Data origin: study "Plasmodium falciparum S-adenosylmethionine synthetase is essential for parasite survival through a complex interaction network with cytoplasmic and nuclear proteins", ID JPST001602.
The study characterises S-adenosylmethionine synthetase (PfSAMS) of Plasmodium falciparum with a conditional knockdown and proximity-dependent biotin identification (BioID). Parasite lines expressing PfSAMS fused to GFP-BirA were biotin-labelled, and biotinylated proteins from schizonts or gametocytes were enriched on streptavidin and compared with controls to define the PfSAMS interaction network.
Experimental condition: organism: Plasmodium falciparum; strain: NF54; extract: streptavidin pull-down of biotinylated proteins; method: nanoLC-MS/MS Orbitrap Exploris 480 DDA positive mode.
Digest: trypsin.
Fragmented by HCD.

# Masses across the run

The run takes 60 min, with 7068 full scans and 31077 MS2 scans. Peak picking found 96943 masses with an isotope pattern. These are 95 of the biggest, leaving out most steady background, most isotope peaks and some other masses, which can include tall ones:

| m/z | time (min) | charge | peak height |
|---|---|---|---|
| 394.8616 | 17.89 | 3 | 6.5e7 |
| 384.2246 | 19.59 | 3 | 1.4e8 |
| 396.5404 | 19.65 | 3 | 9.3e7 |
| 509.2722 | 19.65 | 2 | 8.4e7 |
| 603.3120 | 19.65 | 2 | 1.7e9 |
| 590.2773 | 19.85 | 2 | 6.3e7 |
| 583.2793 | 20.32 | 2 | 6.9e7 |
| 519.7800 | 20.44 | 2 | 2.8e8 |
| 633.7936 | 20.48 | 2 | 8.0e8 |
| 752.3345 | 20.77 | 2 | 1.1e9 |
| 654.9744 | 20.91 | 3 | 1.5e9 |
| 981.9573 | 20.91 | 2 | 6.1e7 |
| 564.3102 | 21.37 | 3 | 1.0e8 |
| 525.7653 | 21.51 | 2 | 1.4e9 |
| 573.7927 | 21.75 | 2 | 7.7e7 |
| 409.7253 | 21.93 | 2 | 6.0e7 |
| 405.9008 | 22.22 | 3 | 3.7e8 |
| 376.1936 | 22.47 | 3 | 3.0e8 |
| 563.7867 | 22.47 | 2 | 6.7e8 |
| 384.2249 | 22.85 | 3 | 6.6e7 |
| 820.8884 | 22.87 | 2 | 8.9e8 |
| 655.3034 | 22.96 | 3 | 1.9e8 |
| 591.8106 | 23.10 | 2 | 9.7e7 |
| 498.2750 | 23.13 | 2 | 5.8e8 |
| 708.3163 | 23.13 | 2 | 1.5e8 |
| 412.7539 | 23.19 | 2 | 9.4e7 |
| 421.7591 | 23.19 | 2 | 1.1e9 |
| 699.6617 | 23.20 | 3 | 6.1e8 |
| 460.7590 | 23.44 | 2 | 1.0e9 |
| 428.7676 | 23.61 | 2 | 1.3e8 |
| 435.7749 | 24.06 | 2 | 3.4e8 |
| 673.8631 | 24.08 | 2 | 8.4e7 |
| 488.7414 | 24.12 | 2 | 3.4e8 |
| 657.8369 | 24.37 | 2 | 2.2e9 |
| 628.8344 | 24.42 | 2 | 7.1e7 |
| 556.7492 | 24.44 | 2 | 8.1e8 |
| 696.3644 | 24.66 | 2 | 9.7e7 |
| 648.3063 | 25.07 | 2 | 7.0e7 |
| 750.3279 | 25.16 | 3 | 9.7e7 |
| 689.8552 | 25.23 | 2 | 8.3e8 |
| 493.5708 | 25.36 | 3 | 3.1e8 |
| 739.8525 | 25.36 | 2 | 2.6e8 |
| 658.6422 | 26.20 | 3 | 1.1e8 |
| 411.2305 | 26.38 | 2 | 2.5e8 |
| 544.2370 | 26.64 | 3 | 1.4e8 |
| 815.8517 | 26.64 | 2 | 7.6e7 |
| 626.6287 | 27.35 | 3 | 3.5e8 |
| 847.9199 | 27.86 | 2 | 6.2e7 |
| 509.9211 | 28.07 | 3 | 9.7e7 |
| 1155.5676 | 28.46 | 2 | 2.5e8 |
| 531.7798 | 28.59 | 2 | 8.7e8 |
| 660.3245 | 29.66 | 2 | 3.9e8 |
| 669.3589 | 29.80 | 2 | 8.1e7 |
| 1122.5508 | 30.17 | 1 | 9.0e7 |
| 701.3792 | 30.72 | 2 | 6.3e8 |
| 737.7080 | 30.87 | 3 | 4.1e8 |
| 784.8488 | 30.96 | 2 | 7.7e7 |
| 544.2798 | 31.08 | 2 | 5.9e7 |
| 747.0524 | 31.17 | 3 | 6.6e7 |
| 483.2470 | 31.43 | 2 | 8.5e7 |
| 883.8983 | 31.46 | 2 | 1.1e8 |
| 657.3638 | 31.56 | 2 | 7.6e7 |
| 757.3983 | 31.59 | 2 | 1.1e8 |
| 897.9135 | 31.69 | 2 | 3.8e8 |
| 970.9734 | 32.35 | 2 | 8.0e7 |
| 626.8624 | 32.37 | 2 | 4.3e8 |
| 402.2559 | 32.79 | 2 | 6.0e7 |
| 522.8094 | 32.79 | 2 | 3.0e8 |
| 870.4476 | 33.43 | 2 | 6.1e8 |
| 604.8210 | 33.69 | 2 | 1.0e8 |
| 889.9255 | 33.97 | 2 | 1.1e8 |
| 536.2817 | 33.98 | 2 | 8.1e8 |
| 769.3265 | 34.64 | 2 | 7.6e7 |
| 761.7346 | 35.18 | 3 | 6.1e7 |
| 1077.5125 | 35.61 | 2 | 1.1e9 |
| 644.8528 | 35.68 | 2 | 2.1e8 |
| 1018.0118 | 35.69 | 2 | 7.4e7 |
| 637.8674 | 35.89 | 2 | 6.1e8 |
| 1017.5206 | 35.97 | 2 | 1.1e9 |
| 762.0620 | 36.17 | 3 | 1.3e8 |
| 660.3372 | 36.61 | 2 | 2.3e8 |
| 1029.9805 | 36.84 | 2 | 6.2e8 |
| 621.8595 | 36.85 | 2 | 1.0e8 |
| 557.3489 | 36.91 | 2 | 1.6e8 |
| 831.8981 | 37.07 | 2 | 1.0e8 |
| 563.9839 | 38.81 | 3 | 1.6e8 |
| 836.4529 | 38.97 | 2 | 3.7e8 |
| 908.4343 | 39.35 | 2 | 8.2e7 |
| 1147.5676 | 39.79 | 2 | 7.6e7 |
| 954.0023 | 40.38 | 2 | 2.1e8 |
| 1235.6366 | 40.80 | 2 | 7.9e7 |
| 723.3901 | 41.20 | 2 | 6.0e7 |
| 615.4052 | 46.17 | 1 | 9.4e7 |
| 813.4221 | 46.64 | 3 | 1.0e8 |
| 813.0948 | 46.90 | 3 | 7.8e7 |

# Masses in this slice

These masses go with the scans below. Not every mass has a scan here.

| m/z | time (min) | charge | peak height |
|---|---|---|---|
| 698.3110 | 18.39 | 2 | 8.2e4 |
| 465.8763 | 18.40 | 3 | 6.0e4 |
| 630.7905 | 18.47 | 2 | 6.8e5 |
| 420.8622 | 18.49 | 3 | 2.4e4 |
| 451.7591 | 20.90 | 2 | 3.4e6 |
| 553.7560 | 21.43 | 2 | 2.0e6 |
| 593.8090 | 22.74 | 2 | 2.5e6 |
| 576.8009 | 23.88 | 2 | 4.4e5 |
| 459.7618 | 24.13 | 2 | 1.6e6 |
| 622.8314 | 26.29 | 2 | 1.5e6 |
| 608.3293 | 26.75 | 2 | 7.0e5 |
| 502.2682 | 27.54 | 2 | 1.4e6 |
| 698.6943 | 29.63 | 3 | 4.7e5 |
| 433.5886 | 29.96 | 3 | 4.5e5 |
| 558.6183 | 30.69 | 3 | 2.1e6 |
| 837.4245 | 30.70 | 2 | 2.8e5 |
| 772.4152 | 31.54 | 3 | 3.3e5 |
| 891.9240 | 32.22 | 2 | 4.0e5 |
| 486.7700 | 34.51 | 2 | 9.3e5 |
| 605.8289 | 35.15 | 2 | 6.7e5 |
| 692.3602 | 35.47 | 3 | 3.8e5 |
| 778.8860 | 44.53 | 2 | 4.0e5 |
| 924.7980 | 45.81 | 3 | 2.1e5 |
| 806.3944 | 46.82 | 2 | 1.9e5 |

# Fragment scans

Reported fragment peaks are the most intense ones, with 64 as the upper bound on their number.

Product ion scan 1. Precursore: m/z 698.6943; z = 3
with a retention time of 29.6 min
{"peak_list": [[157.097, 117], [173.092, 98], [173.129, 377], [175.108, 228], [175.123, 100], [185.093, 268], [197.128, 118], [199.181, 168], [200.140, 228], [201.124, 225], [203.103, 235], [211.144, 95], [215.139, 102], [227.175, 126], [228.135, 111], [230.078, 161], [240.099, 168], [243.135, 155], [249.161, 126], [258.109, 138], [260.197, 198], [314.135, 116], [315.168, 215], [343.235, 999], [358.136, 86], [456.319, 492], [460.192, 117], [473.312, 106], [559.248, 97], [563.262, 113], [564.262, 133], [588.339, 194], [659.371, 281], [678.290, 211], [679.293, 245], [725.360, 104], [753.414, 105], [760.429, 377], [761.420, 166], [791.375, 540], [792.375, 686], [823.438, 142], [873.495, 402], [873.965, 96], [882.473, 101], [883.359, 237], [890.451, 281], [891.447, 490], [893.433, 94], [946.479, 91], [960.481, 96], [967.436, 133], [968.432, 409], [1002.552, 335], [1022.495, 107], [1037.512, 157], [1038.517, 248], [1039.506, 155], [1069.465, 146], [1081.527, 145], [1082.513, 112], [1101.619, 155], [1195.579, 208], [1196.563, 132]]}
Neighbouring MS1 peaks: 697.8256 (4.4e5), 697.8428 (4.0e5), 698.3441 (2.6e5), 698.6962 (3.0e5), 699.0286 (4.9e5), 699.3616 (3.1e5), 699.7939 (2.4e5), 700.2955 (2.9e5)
Assignment: TTEQEFEKVELTADGGVIK
Confidence in the match: 99%
Assigned peaks: 175.108 [a_2], 185.093 [b_2-H2O], 203.103 [b_2], 230.078 [internal-DGG], 260.197 [y_2], 314.135 [b_3-H2O], 473.312 [y_5], 588.339 [y_6], 659.371 [y_7], 753.414 [y_14^2], 760.429 [y_8], 873.495 [y_9], 946.479 [y_17^2], 1002.552 [y_10], 1101.619 [y_11]
Probably mixed in: GANDFVLDEMQR, charge 2, m/z 697.83; its peaks: 358.136 [b_4], 563.262 [y_4], 678.290 [y_5], 791.375 [y_6], 1037.512 [y_8]

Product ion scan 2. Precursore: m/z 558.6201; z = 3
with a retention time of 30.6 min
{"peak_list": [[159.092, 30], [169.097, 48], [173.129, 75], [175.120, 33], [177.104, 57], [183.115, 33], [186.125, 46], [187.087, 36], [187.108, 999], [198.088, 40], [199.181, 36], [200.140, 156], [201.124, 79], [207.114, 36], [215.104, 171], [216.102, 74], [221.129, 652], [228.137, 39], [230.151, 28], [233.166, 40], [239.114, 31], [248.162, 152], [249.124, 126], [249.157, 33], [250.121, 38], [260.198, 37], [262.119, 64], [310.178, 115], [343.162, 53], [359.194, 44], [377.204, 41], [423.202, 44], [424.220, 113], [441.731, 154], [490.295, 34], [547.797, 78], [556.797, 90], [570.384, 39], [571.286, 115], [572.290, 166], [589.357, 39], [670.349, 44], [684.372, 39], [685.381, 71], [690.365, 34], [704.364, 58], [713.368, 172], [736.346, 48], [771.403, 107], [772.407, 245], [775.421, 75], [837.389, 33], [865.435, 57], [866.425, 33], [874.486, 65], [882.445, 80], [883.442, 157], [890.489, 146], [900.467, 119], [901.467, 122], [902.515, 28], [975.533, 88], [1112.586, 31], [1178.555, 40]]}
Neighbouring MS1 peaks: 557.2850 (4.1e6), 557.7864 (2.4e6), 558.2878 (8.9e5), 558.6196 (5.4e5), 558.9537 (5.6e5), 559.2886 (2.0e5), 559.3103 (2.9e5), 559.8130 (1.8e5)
Assignment: TFSPEHTVADVLETK
Confidence in the match: 99%
Assigned peaks: 221.129 [a_2], 230.151 [y_2-H2O], 248.162 [y_2], 249.124 [b_2], 359.194 [y_3-H2O], 377.204 [y_3], 490.295 [y_4], 547.797 [y_10-H2O^2], 556.797 [y_10^2], 589.357 [y_5], 704.364 [y_13-H2O^2], 713.368 [y_13^2], 775.421 [y_7], 874.486 [y_8], 975.533 [y_9], 1112.586 [y_10]

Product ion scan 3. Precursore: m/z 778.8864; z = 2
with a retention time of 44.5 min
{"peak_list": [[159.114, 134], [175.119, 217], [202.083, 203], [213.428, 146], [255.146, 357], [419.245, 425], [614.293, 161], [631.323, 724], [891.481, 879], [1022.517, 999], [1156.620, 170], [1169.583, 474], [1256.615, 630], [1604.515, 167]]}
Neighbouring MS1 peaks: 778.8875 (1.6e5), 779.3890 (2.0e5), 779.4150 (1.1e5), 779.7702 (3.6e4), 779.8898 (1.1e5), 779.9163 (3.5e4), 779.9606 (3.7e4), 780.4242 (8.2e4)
Assignment: GGSVSFMIFPDMLR
Confidence in the match: 99%
Assigned peaks: 175.119 [y_1], 202.083 [b_3], 419.245 [y_3], 614.293 [y_5-NH3], 631.323 [y_5], 891.481 [y_7], 1022.517 [y_8], 1169.583 [y_9], 1256.615 [y_10]

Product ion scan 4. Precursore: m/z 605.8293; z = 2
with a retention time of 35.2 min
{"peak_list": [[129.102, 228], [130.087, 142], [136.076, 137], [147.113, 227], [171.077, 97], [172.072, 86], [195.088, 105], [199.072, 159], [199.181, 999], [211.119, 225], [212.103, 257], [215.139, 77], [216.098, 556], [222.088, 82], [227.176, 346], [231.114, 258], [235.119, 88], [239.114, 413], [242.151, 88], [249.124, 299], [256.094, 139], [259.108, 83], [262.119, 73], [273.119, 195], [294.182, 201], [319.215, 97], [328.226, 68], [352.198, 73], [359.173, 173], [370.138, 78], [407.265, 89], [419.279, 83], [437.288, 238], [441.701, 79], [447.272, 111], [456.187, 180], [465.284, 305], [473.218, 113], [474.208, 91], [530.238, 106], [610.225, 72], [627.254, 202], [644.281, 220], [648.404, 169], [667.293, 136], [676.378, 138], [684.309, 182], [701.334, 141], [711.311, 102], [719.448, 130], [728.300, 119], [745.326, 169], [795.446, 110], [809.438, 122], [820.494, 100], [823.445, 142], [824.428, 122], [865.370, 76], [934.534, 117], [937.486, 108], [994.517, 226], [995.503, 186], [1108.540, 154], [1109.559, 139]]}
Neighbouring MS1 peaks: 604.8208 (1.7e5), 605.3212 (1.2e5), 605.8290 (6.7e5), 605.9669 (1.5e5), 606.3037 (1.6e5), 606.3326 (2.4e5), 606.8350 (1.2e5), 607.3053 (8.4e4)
Assignment: EFNTALQIFK
Confidence in the match: 99%
Assigned peaks: 129.102 [y_1-H2O], 130.087 [y_1-NH3], 147.113 [y_1], 249.124 [a_2], 259.108 [b_2-H2O], 294.182 [y_2], 407.265 [y_3], 474.208 [b_4-H2O], 648.404 [y_5], 719.448 [y_6], 820.494 [y_7], 934.534 [y_8]

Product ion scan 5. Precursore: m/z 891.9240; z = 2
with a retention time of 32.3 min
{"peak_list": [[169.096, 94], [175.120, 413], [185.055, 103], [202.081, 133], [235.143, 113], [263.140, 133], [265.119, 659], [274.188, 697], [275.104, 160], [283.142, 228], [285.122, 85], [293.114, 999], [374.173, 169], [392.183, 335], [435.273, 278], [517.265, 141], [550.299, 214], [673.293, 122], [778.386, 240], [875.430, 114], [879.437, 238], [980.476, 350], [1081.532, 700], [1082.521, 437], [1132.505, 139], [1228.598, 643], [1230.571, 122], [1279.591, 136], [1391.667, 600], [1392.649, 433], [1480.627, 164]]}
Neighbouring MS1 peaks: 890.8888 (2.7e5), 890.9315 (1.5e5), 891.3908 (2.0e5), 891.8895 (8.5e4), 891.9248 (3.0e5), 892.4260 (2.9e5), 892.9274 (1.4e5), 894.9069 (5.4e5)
Assignment: EYVYFTTTNQFDVR
Confidence in the match: 99%
Assigned peaks: 175.120 [y_1], 235.143 [internal-YV-CO], 263.140 [internal-YV], 265.119 [a_2], 274.188 [y_2], 275.104 [b_2-H2O], 293.114 [b_2], 374.173 [b_3-H2O], 392.183 [b_3], 778.386 [y_6], 879.437 [y_7], 980.476 [y_8], 1081.532 [y_9], 1228.598 [y_10], 1391.667 [y_11]

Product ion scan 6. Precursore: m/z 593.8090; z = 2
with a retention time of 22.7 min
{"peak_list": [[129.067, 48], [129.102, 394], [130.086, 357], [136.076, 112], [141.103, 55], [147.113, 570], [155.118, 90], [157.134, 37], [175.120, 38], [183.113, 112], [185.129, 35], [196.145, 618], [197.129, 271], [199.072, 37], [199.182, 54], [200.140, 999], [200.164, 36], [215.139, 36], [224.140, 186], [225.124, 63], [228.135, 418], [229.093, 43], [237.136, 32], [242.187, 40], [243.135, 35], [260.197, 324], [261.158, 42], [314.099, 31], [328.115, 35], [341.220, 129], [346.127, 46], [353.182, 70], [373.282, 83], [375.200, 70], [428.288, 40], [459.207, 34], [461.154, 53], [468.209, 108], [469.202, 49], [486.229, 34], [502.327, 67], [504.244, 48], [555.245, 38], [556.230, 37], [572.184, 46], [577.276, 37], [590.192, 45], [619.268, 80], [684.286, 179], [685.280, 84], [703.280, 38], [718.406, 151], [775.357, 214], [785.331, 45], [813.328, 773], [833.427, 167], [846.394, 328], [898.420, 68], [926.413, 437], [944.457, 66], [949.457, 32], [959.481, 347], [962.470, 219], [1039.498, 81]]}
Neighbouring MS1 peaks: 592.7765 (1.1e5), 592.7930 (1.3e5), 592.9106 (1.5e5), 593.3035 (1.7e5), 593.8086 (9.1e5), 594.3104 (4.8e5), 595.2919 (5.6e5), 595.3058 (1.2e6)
Assignment: NILAGVDENNK
Confidence in the match: 99%
Assigned peaks: 129.102 [y_1-H2O], 130.086 [y_1-NH3], 147.113 [y_1], 200.140 [a_2], 228.135 [b_2], 261.158 [y_2], 341.220 [b_3], 375.200 [y_3], 486.229 [y_4-H2O], 504.244 [y_4], 619.268 [y_5], 775.357 [y_7], 846.394 [y_8], 959.481 [y_9]

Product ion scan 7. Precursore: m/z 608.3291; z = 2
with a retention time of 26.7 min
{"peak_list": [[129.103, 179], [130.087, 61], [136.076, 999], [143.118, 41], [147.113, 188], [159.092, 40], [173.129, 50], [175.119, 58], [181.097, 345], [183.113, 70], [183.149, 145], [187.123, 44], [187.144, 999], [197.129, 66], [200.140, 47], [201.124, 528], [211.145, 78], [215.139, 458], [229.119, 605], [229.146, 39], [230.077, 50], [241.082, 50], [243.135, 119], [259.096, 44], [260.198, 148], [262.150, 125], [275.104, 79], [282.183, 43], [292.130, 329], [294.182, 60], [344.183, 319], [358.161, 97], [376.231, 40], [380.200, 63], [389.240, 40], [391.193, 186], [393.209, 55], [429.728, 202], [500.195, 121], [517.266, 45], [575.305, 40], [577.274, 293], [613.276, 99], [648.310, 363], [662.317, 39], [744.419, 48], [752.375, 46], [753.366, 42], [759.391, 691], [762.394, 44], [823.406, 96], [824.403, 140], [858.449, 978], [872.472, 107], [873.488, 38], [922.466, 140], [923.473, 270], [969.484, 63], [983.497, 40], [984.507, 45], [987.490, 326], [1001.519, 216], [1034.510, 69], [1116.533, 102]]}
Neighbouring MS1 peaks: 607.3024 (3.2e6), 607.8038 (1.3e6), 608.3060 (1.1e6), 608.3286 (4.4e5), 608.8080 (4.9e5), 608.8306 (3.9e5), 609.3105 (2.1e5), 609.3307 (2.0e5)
Assignment: TIEIPSGEEIK
Confidence in the match: 99%
Assigned peaks: 129.103 [y_1-H2O], 130.087 [y_1-NH3], 147.113 [y_1], 187.144 [a_2], 197.129 [b_2-H2O], 215.139 [b_2], 260.198 [y_2], 344.183 [b_3], 380.200 [y_7^2], 389.240 [y_3], 575.305 [y_5], 759.391 [y_7], 872.472 [y_8], 1001.519 [y_9]
Probably mixed in: VEEPLAWESR, charge 2, m/z 608.31; its peaks: 175.119 [y_1], 229.119 [b_2], 262.150 [y_2], 358.161 [b_3], 391.193 [y_3], 577.274 [y_4], 648.310 [y_5], 858.449 [y_7], 987.490 [y_8], 1116.533 [y_9]

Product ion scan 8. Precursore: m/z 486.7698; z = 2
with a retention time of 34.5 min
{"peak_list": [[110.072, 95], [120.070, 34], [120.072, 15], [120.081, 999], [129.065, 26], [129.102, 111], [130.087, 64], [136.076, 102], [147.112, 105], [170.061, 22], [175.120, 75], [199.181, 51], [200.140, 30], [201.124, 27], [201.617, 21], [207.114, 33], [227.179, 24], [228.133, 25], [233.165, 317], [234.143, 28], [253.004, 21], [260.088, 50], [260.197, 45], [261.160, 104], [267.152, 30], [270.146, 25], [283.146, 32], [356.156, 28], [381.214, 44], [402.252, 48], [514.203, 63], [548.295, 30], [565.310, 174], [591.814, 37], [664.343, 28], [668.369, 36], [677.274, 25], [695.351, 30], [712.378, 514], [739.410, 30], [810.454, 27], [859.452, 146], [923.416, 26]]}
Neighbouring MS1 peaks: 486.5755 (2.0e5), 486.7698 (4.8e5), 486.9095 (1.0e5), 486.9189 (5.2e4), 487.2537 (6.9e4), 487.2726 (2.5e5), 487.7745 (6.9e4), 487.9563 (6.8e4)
Assignment: LFFYNLR
Confidence in the match: 98%
Assigned peaks: 120.081 [imm. F], 136.076 [imm. Y], 175.120 [y_1], 200.140 [internal-NL-CO], 228.133 [internal-NL], 233.165 [a_2], 261.160 [b_2], 402.252 [y_3], 565.310 [y_4], 695.351 [y_5-NH3], 712.378 [y_5], 859.452 [y_6]

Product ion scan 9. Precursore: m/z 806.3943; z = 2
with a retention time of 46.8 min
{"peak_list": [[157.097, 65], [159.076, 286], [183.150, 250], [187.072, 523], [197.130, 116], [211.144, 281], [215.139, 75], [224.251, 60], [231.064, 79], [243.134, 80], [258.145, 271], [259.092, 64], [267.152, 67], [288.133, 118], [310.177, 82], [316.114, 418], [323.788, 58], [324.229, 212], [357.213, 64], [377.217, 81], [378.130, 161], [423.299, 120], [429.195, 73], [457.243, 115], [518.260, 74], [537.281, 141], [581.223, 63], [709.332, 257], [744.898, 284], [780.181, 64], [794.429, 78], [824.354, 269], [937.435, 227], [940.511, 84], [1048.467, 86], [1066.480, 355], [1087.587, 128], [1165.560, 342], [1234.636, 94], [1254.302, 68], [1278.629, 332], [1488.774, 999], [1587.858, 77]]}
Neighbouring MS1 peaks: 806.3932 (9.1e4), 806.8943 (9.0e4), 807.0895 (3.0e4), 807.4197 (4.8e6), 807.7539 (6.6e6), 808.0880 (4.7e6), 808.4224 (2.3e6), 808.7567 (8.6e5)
Assignment: DDFFFEQLIFYK
Confidence in the match: 90%
Assigned peaks: 231.064 [b_2], 310.177 [y_2], 378.130 [b_3], 457.243 [y_3], 940.511 [y_7], 1087.587 [y_8], 1234.636 [y_9]

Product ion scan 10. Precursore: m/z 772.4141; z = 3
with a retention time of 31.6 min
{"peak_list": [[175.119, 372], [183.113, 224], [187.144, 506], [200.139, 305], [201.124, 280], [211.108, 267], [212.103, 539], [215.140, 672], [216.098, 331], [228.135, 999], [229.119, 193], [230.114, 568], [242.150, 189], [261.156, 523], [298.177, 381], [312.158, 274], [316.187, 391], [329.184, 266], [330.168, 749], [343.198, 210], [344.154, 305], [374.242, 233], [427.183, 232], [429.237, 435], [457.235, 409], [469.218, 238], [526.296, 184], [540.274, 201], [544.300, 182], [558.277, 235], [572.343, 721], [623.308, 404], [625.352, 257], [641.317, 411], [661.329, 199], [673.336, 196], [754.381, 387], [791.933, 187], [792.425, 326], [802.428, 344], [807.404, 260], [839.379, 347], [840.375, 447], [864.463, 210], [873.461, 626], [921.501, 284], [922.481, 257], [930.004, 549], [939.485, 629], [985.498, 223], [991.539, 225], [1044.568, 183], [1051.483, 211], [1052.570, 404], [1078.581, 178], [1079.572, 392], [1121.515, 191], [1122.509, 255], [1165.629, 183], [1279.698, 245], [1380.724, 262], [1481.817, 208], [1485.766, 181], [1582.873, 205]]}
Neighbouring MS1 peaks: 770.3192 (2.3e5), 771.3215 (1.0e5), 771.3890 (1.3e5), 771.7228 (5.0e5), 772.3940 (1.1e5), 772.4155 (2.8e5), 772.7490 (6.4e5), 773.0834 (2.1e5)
Assignment: INTQLYTTTNLLHTEPTLNK
Confidence in the match: 99%
Assigned peaks: 187.144 [internal-TL-CO], 200.139 [a_2], 211.108 [b_2-NH3], 212.103 [internal-TQ-H2O], 215.140 [internal-TL], 216.098 [internal-NT], 228.135 [b_2], 230.114 [internal-TQ], 242.150 [internal-QL], 261.156 [y_2], 312.158 [b_3-NH3], 329.184 [b_3], 343.198 [internal-TQL], 374.242 [y_3], 457.235 [b_4], 572.343 [y_5], 791.933 [y_14^2], 802.428 [y_7], 864.463 [y_15-H2O^2], 873.461 [y_15^2], 921.501 [y_16-NH3^2], 922.481 [y_8-NH3], 930.004 [y_16^2], 939.485 [y_8], 985.498 [y_17-NH3^2], 1044.568 [y_18^2], 1052.570 [y_9], 1279.698 [y_11], 1380.724 [y_12], 1481.817 [y_13], 1582.873 [y_14]

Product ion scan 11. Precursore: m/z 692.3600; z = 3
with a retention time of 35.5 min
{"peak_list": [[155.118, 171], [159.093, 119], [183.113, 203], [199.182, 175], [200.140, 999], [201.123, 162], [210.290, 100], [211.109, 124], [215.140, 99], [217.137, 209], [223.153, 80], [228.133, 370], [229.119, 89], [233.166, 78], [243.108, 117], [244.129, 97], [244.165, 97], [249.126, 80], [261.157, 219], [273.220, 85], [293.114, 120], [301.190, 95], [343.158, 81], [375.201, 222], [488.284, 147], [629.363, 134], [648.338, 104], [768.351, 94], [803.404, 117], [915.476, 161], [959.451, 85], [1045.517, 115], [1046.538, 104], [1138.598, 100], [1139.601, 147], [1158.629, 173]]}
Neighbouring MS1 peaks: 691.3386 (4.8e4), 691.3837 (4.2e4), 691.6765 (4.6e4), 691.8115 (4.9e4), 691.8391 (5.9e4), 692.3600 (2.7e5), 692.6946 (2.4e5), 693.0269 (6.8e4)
Assignment: NLEYIFHLSNENIINNK
Confidence in the match: 99%
Assigned peaks: 183.113 [internal-LS-H2O], 200.140 [a_2], 201.123 [internal-LS], 211.109 [b_2-NH3], 228.133 [b_2], 244.129 [y_2-NH3], 261.157 [y_2], 293.114 [internal-EY], 301.190 [y_5^2], 375.201 [y_3], 488.284 [y_4], 648.338 [y_11^2], 915.476 [y_15-H2O^2], 1045.517 [y_9], 1158.629 [y_10]

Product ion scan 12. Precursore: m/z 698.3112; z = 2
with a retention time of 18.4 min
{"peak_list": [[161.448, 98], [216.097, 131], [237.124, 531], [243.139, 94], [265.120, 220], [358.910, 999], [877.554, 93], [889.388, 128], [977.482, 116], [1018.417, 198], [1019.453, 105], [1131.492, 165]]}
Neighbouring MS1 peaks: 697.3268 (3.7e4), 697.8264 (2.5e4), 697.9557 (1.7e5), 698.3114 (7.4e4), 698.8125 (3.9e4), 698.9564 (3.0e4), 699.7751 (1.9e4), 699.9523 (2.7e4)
Assignment: TYIEMESHEEK
Confidence in the match: 90%
Assigned peaks: 237.124 [a_2], 265.120 [b_2], 889.388 [y_7], 1018.417 [y_8], 1131.492 [y_9]

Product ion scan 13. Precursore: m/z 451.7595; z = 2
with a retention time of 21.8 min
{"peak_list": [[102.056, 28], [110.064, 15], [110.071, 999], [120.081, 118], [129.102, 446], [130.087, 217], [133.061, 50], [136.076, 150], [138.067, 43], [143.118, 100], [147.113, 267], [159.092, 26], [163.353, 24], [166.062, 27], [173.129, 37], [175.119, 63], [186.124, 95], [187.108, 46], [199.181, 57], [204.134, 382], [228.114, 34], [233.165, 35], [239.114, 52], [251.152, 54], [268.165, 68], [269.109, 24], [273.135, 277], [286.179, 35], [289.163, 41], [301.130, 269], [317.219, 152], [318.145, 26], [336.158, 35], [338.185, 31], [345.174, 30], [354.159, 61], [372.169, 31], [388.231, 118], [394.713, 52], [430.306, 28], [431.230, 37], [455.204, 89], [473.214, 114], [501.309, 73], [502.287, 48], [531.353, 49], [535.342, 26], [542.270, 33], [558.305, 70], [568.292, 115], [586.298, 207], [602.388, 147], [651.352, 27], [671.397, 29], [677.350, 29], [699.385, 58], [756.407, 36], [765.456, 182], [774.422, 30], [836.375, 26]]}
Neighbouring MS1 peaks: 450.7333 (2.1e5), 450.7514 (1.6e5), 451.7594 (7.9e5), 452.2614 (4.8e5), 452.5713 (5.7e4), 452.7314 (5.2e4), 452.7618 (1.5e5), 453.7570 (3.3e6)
Assignment: HYATLLGK
Confidence in the match: 99%
Assigned peaks: 110.071 [imm. H], 129.102 [y_1-H2O], 130.087 [y_1-NH3], 136.076 [imm. Y], 147.113 [y_1], 186.124 [y_2-H2O], 187.108 [y_2-NH3], 204.134 [y_2], 268.165 [internal-ATL-H2O], 273.135 [a_2], 286.179 [internal-ATL], 301.130 [b_2], 317.219 [y_3], 318.145 [internal-YAT-H2O], 336.158 [internal-YAT], 354.159 [b_3-H2O], 372.169 [b_3], 430.306 [y_4], 455.204 [b_4-H2O], 473.214 [b_4], 531.353 [y_5], 558.305 [a_5], 568.292 [b_5-H2O], 586.298 [b_5], 602.388 [y_6], 699.385 [b_6], 756.407 [b_7], 765.456 [y_7]

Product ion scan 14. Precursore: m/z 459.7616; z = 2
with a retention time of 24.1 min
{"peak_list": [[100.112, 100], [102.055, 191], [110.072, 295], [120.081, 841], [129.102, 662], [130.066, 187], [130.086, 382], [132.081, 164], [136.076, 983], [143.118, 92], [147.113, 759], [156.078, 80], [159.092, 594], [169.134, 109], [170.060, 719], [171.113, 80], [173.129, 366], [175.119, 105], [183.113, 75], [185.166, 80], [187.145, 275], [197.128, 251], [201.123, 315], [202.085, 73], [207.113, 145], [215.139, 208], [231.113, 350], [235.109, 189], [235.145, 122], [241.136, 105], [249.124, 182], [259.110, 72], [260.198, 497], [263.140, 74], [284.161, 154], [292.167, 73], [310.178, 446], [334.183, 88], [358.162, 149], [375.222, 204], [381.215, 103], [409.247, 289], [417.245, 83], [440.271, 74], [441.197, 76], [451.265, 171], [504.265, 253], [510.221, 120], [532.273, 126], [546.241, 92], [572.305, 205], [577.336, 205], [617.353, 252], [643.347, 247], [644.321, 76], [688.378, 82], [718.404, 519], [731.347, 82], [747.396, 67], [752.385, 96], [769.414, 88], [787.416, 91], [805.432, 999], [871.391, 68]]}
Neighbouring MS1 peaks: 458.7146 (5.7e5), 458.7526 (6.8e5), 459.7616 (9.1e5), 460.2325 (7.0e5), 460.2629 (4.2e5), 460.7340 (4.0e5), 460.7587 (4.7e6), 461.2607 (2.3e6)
Assignment: ISTLEDLK
Confidence in the match: 99%
Assigned peaks: 102.055 [imm. E], 129.102 [y_1-H2O], 130.086 [y_1-NH3], 147.113 [y_1], 173.129 [a_2], 183.113 [b_2-H2O], 201.123 [b_2], 260.198 [y_2], 284.161 [b_3-H2O], 358.162 [internal-LED], 375.222 [y_3], 504.265 [y_4], 617.353 [y_5], 718.404 [y_6], 787.416 [y_7-H2O], 805.432 [y_7]

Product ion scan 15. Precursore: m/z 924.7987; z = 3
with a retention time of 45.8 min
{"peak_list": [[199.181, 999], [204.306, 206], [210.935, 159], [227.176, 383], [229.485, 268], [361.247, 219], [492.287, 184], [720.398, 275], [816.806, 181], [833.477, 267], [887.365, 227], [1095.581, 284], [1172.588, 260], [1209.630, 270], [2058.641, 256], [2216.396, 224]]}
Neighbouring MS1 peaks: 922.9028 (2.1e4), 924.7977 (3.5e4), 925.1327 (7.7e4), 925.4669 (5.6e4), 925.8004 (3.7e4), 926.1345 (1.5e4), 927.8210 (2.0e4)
Assignment: IISDVDKDGSGTIDFNDFLDIMTIK
Confidence in the match: 90%
Assigned peaks: 199.181 [a_2], 227.176 [b_2], 361.247 [y_3], 492.287 [y_4], 720.398 [y_6], 833.477 [y_7], 1095.581 [y_9], 1172.588 [y_21^2], 1209.630 [y_10]

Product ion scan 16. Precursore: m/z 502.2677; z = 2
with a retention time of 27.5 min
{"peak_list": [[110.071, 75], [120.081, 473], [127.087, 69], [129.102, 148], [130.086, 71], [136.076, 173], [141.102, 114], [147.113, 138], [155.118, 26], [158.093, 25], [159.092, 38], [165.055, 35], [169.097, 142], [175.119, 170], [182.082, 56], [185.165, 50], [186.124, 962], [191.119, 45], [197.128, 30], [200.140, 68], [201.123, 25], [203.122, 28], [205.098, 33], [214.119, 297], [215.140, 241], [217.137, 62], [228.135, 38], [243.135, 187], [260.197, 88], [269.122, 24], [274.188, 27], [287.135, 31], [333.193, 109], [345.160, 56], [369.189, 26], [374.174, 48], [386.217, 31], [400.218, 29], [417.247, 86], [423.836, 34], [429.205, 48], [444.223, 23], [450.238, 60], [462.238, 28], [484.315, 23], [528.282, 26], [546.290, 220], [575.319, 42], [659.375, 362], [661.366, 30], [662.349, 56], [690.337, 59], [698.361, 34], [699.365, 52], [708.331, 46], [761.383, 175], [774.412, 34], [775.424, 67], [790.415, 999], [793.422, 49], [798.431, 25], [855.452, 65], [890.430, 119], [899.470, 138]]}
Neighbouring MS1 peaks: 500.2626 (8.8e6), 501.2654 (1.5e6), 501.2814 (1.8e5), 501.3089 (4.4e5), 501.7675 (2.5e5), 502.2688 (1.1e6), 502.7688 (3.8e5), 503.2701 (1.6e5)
Assignment: NVMIELER
Confidence in the match: 99%
Assigned peaks: 158.093 [y_1-NH3], 175.119 [y_1], 186.124 [a_2], 214.119 [b_2], 287.135 [y_2-NH3], 345.160 [b_3], 374.174 [internal-MIE], 400.218 [y_3-NH3], 417.247 [y_3], 528.282 [y_4-H2O], 546.290 [y_4], 659.375 [y_5], 790.415 [y_6]
Probably mixed in: LEADLEWK, charge 2, m/z 502.26; its peaks: 147.113 [y_1], 243.135 [b_2], 333.193 [y_2], 462.238 [y_3], 575.319 [y_4], 761.383 [y_6], 890.430 [y_7]

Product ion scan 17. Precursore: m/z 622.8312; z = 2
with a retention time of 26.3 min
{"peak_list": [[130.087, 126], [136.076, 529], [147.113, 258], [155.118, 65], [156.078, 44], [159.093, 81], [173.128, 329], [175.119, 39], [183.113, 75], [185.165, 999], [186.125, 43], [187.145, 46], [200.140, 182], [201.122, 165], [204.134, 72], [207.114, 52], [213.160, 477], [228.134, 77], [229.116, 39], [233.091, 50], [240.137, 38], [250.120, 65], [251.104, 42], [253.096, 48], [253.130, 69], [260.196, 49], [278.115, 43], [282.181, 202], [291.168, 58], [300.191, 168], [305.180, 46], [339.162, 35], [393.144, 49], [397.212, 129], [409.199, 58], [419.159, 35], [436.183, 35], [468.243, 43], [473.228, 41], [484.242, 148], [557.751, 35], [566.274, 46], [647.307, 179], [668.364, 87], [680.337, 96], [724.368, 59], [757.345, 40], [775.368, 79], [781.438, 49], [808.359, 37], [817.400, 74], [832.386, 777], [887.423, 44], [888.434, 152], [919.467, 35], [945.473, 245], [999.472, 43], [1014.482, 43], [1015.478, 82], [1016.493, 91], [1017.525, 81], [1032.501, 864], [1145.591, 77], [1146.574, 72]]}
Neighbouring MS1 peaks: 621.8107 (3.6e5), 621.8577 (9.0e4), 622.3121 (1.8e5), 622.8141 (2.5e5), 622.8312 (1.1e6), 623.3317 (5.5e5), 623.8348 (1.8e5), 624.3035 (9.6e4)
Assignment: VLSIGQYSSYK
Confidence in the match: 99%
Assigned peaks: 130.087 [y_1-NH3], 136.076 [imm. Y], 147.113 [y_1], 173.128 [internal-LS-CO], 183.113 [internal-LS-H2O], 185.165 [a_2], 201.122 [internal-LS], 213.160 [b_2], 233.091 [internal-YS-H2O], 251.104 [internal-YS], 282.181 [b_3-H2O], 300.191 [b_3], 397.212 [y_3], 436.183 [internal-GQYS], 484.242 [y_4], 647.307 [y_5], 757.345 [y_6-H2O], 775.368 [y_6], 832.386 [y_7], 945.473 [y_8], 1014.482 [y_9-H2O], 1015.478 [y_9-NH3], 1032.501 [y_9], 1145.591 [y_10]

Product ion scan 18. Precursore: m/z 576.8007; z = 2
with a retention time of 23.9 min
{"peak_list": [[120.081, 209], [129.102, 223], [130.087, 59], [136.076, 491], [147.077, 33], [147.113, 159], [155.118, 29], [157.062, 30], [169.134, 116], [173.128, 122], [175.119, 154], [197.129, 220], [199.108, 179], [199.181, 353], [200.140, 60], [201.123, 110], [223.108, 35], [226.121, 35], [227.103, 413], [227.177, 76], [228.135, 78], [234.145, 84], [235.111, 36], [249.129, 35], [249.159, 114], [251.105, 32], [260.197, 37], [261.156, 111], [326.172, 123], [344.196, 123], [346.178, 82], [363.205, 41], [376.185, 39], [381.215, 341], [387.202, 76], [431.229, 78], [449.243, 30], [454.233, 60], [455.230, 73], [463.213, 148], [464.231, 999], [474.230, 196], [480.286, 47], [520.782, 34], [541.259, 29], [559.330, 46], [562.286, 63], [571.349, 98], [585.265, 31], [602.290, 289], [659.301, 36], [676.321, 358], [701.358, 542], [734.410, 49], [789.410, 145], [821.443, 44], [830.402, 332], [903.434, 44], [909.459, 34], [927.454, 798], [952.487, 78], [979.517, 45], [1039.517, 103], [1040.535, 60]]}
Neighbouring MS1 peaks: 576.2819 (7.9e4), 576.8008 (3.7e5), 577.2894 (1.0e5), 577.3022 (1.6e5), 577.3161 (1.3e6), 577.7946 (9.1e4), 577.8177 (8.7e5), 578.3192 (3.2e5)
Assignment: LSYLNVSDNK
Confidence in the match: 99%
Assigned peaks: 129.102 [y_1-H2O], 130.087 [y_1-NH3], 136.076 [imm. Y], 147.113 [y_1], 173.128 [a_2], 201.123 [b_2], 261.156 [y_2], 346.178 [b_3-H2O], 376.185 [y_3], 463.213 [y_4], 562.286 [y_5], 659.301 [y_6-NH3], 676.321 [y_6], 789.410 [y_7], 952.487 [y_8], 1039.517 [y_9]

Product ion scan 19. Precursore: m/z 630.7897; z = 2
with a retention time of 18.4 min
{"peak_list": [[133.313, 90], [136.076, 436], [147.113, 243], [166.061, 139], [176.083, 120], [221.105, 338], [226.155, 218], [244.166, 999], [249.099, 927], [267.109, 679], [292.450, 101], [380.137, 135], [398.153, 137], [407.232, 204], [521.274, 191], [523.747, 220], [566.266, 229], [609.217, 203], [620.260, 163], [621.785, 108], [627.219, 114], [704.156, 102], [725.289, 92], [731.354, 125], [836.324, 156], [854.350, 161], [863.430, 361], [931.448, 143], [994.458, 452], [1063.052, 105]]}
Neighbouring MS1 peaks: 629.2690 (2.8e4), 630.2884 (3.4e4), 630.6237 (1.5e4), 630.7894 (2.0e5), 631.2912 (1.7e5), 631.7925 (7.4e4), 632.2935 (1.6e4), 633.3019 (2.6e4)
Assignment: EHMNDINYPK
Confidence in the match: 99%
Assigned peaks: 136.076 [imm. Y], 147.113 [y_1], 226.155 [y_2-H2O], 244.166 [y_2], 249.099 [b_2-H2O], 267.109 [b_2], 380.137 [b_3-H2O], 398.153 [b_3], 407.232 [y_3], 521.274 [y_4], 566.266 [y_9^2], 609.217 [b_5-H2O], 621.785 [parent-H2O^2], 627.219 [b_5], 854.350 [b_7], 863.430 [y_7], 994.458 [y_8]

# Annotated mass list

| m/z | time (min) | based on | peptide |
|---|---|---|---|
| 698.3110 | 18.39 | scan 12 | TYIEMESHEEK |
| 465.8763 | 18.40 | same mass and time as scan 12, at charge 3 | TYIEMESHEEK |
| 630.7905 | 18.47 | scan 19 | EHMNDINYPK |
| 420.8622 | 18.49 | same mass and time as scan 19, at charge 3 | EHMNDINYPK |
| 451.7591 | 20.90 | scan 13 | HYATLLGK |
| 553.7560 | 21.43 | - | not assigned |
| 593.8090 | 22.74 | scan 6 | NILAGVDENNK |
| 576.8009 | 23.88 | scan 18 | LSYLNVSDNK |
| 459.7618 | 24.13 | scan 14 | ISTLEDLK |
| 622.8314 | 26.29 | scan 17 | VLSIGQYSSYK |
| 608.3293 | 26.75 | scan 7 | TIEIPSGEEIK |
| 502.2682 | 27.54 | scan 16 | NVMIELER |
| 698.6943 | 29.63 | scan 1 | TTEQEFEKVELTADGGVIK |
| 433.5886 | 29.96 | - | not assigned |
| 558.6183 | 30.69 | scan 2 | TFSPEHTVADVLETK |
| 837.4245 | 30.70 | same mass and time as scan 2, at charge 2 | TFSPEHTVADVLETK |
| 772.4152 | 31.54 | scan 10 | INTQLYTTTNLLHTEPTLNK |
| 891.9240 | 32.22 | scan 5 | EYVYFTTTNQFDVR |
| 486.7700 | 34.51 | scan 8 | LFFYNLR |
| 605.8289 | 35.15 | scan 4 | EFNTALQIFK |
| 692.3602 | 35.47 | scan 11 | NLEYIFHLSNENIINNK |
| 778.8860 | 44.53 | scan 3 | GGSVSFMIFPDMLR |
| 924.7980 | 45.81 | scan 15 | IISDVDKDGSGTIDFNDFLDIMTIK |
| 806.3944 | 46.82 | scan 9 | DDFFFEQLIFYK |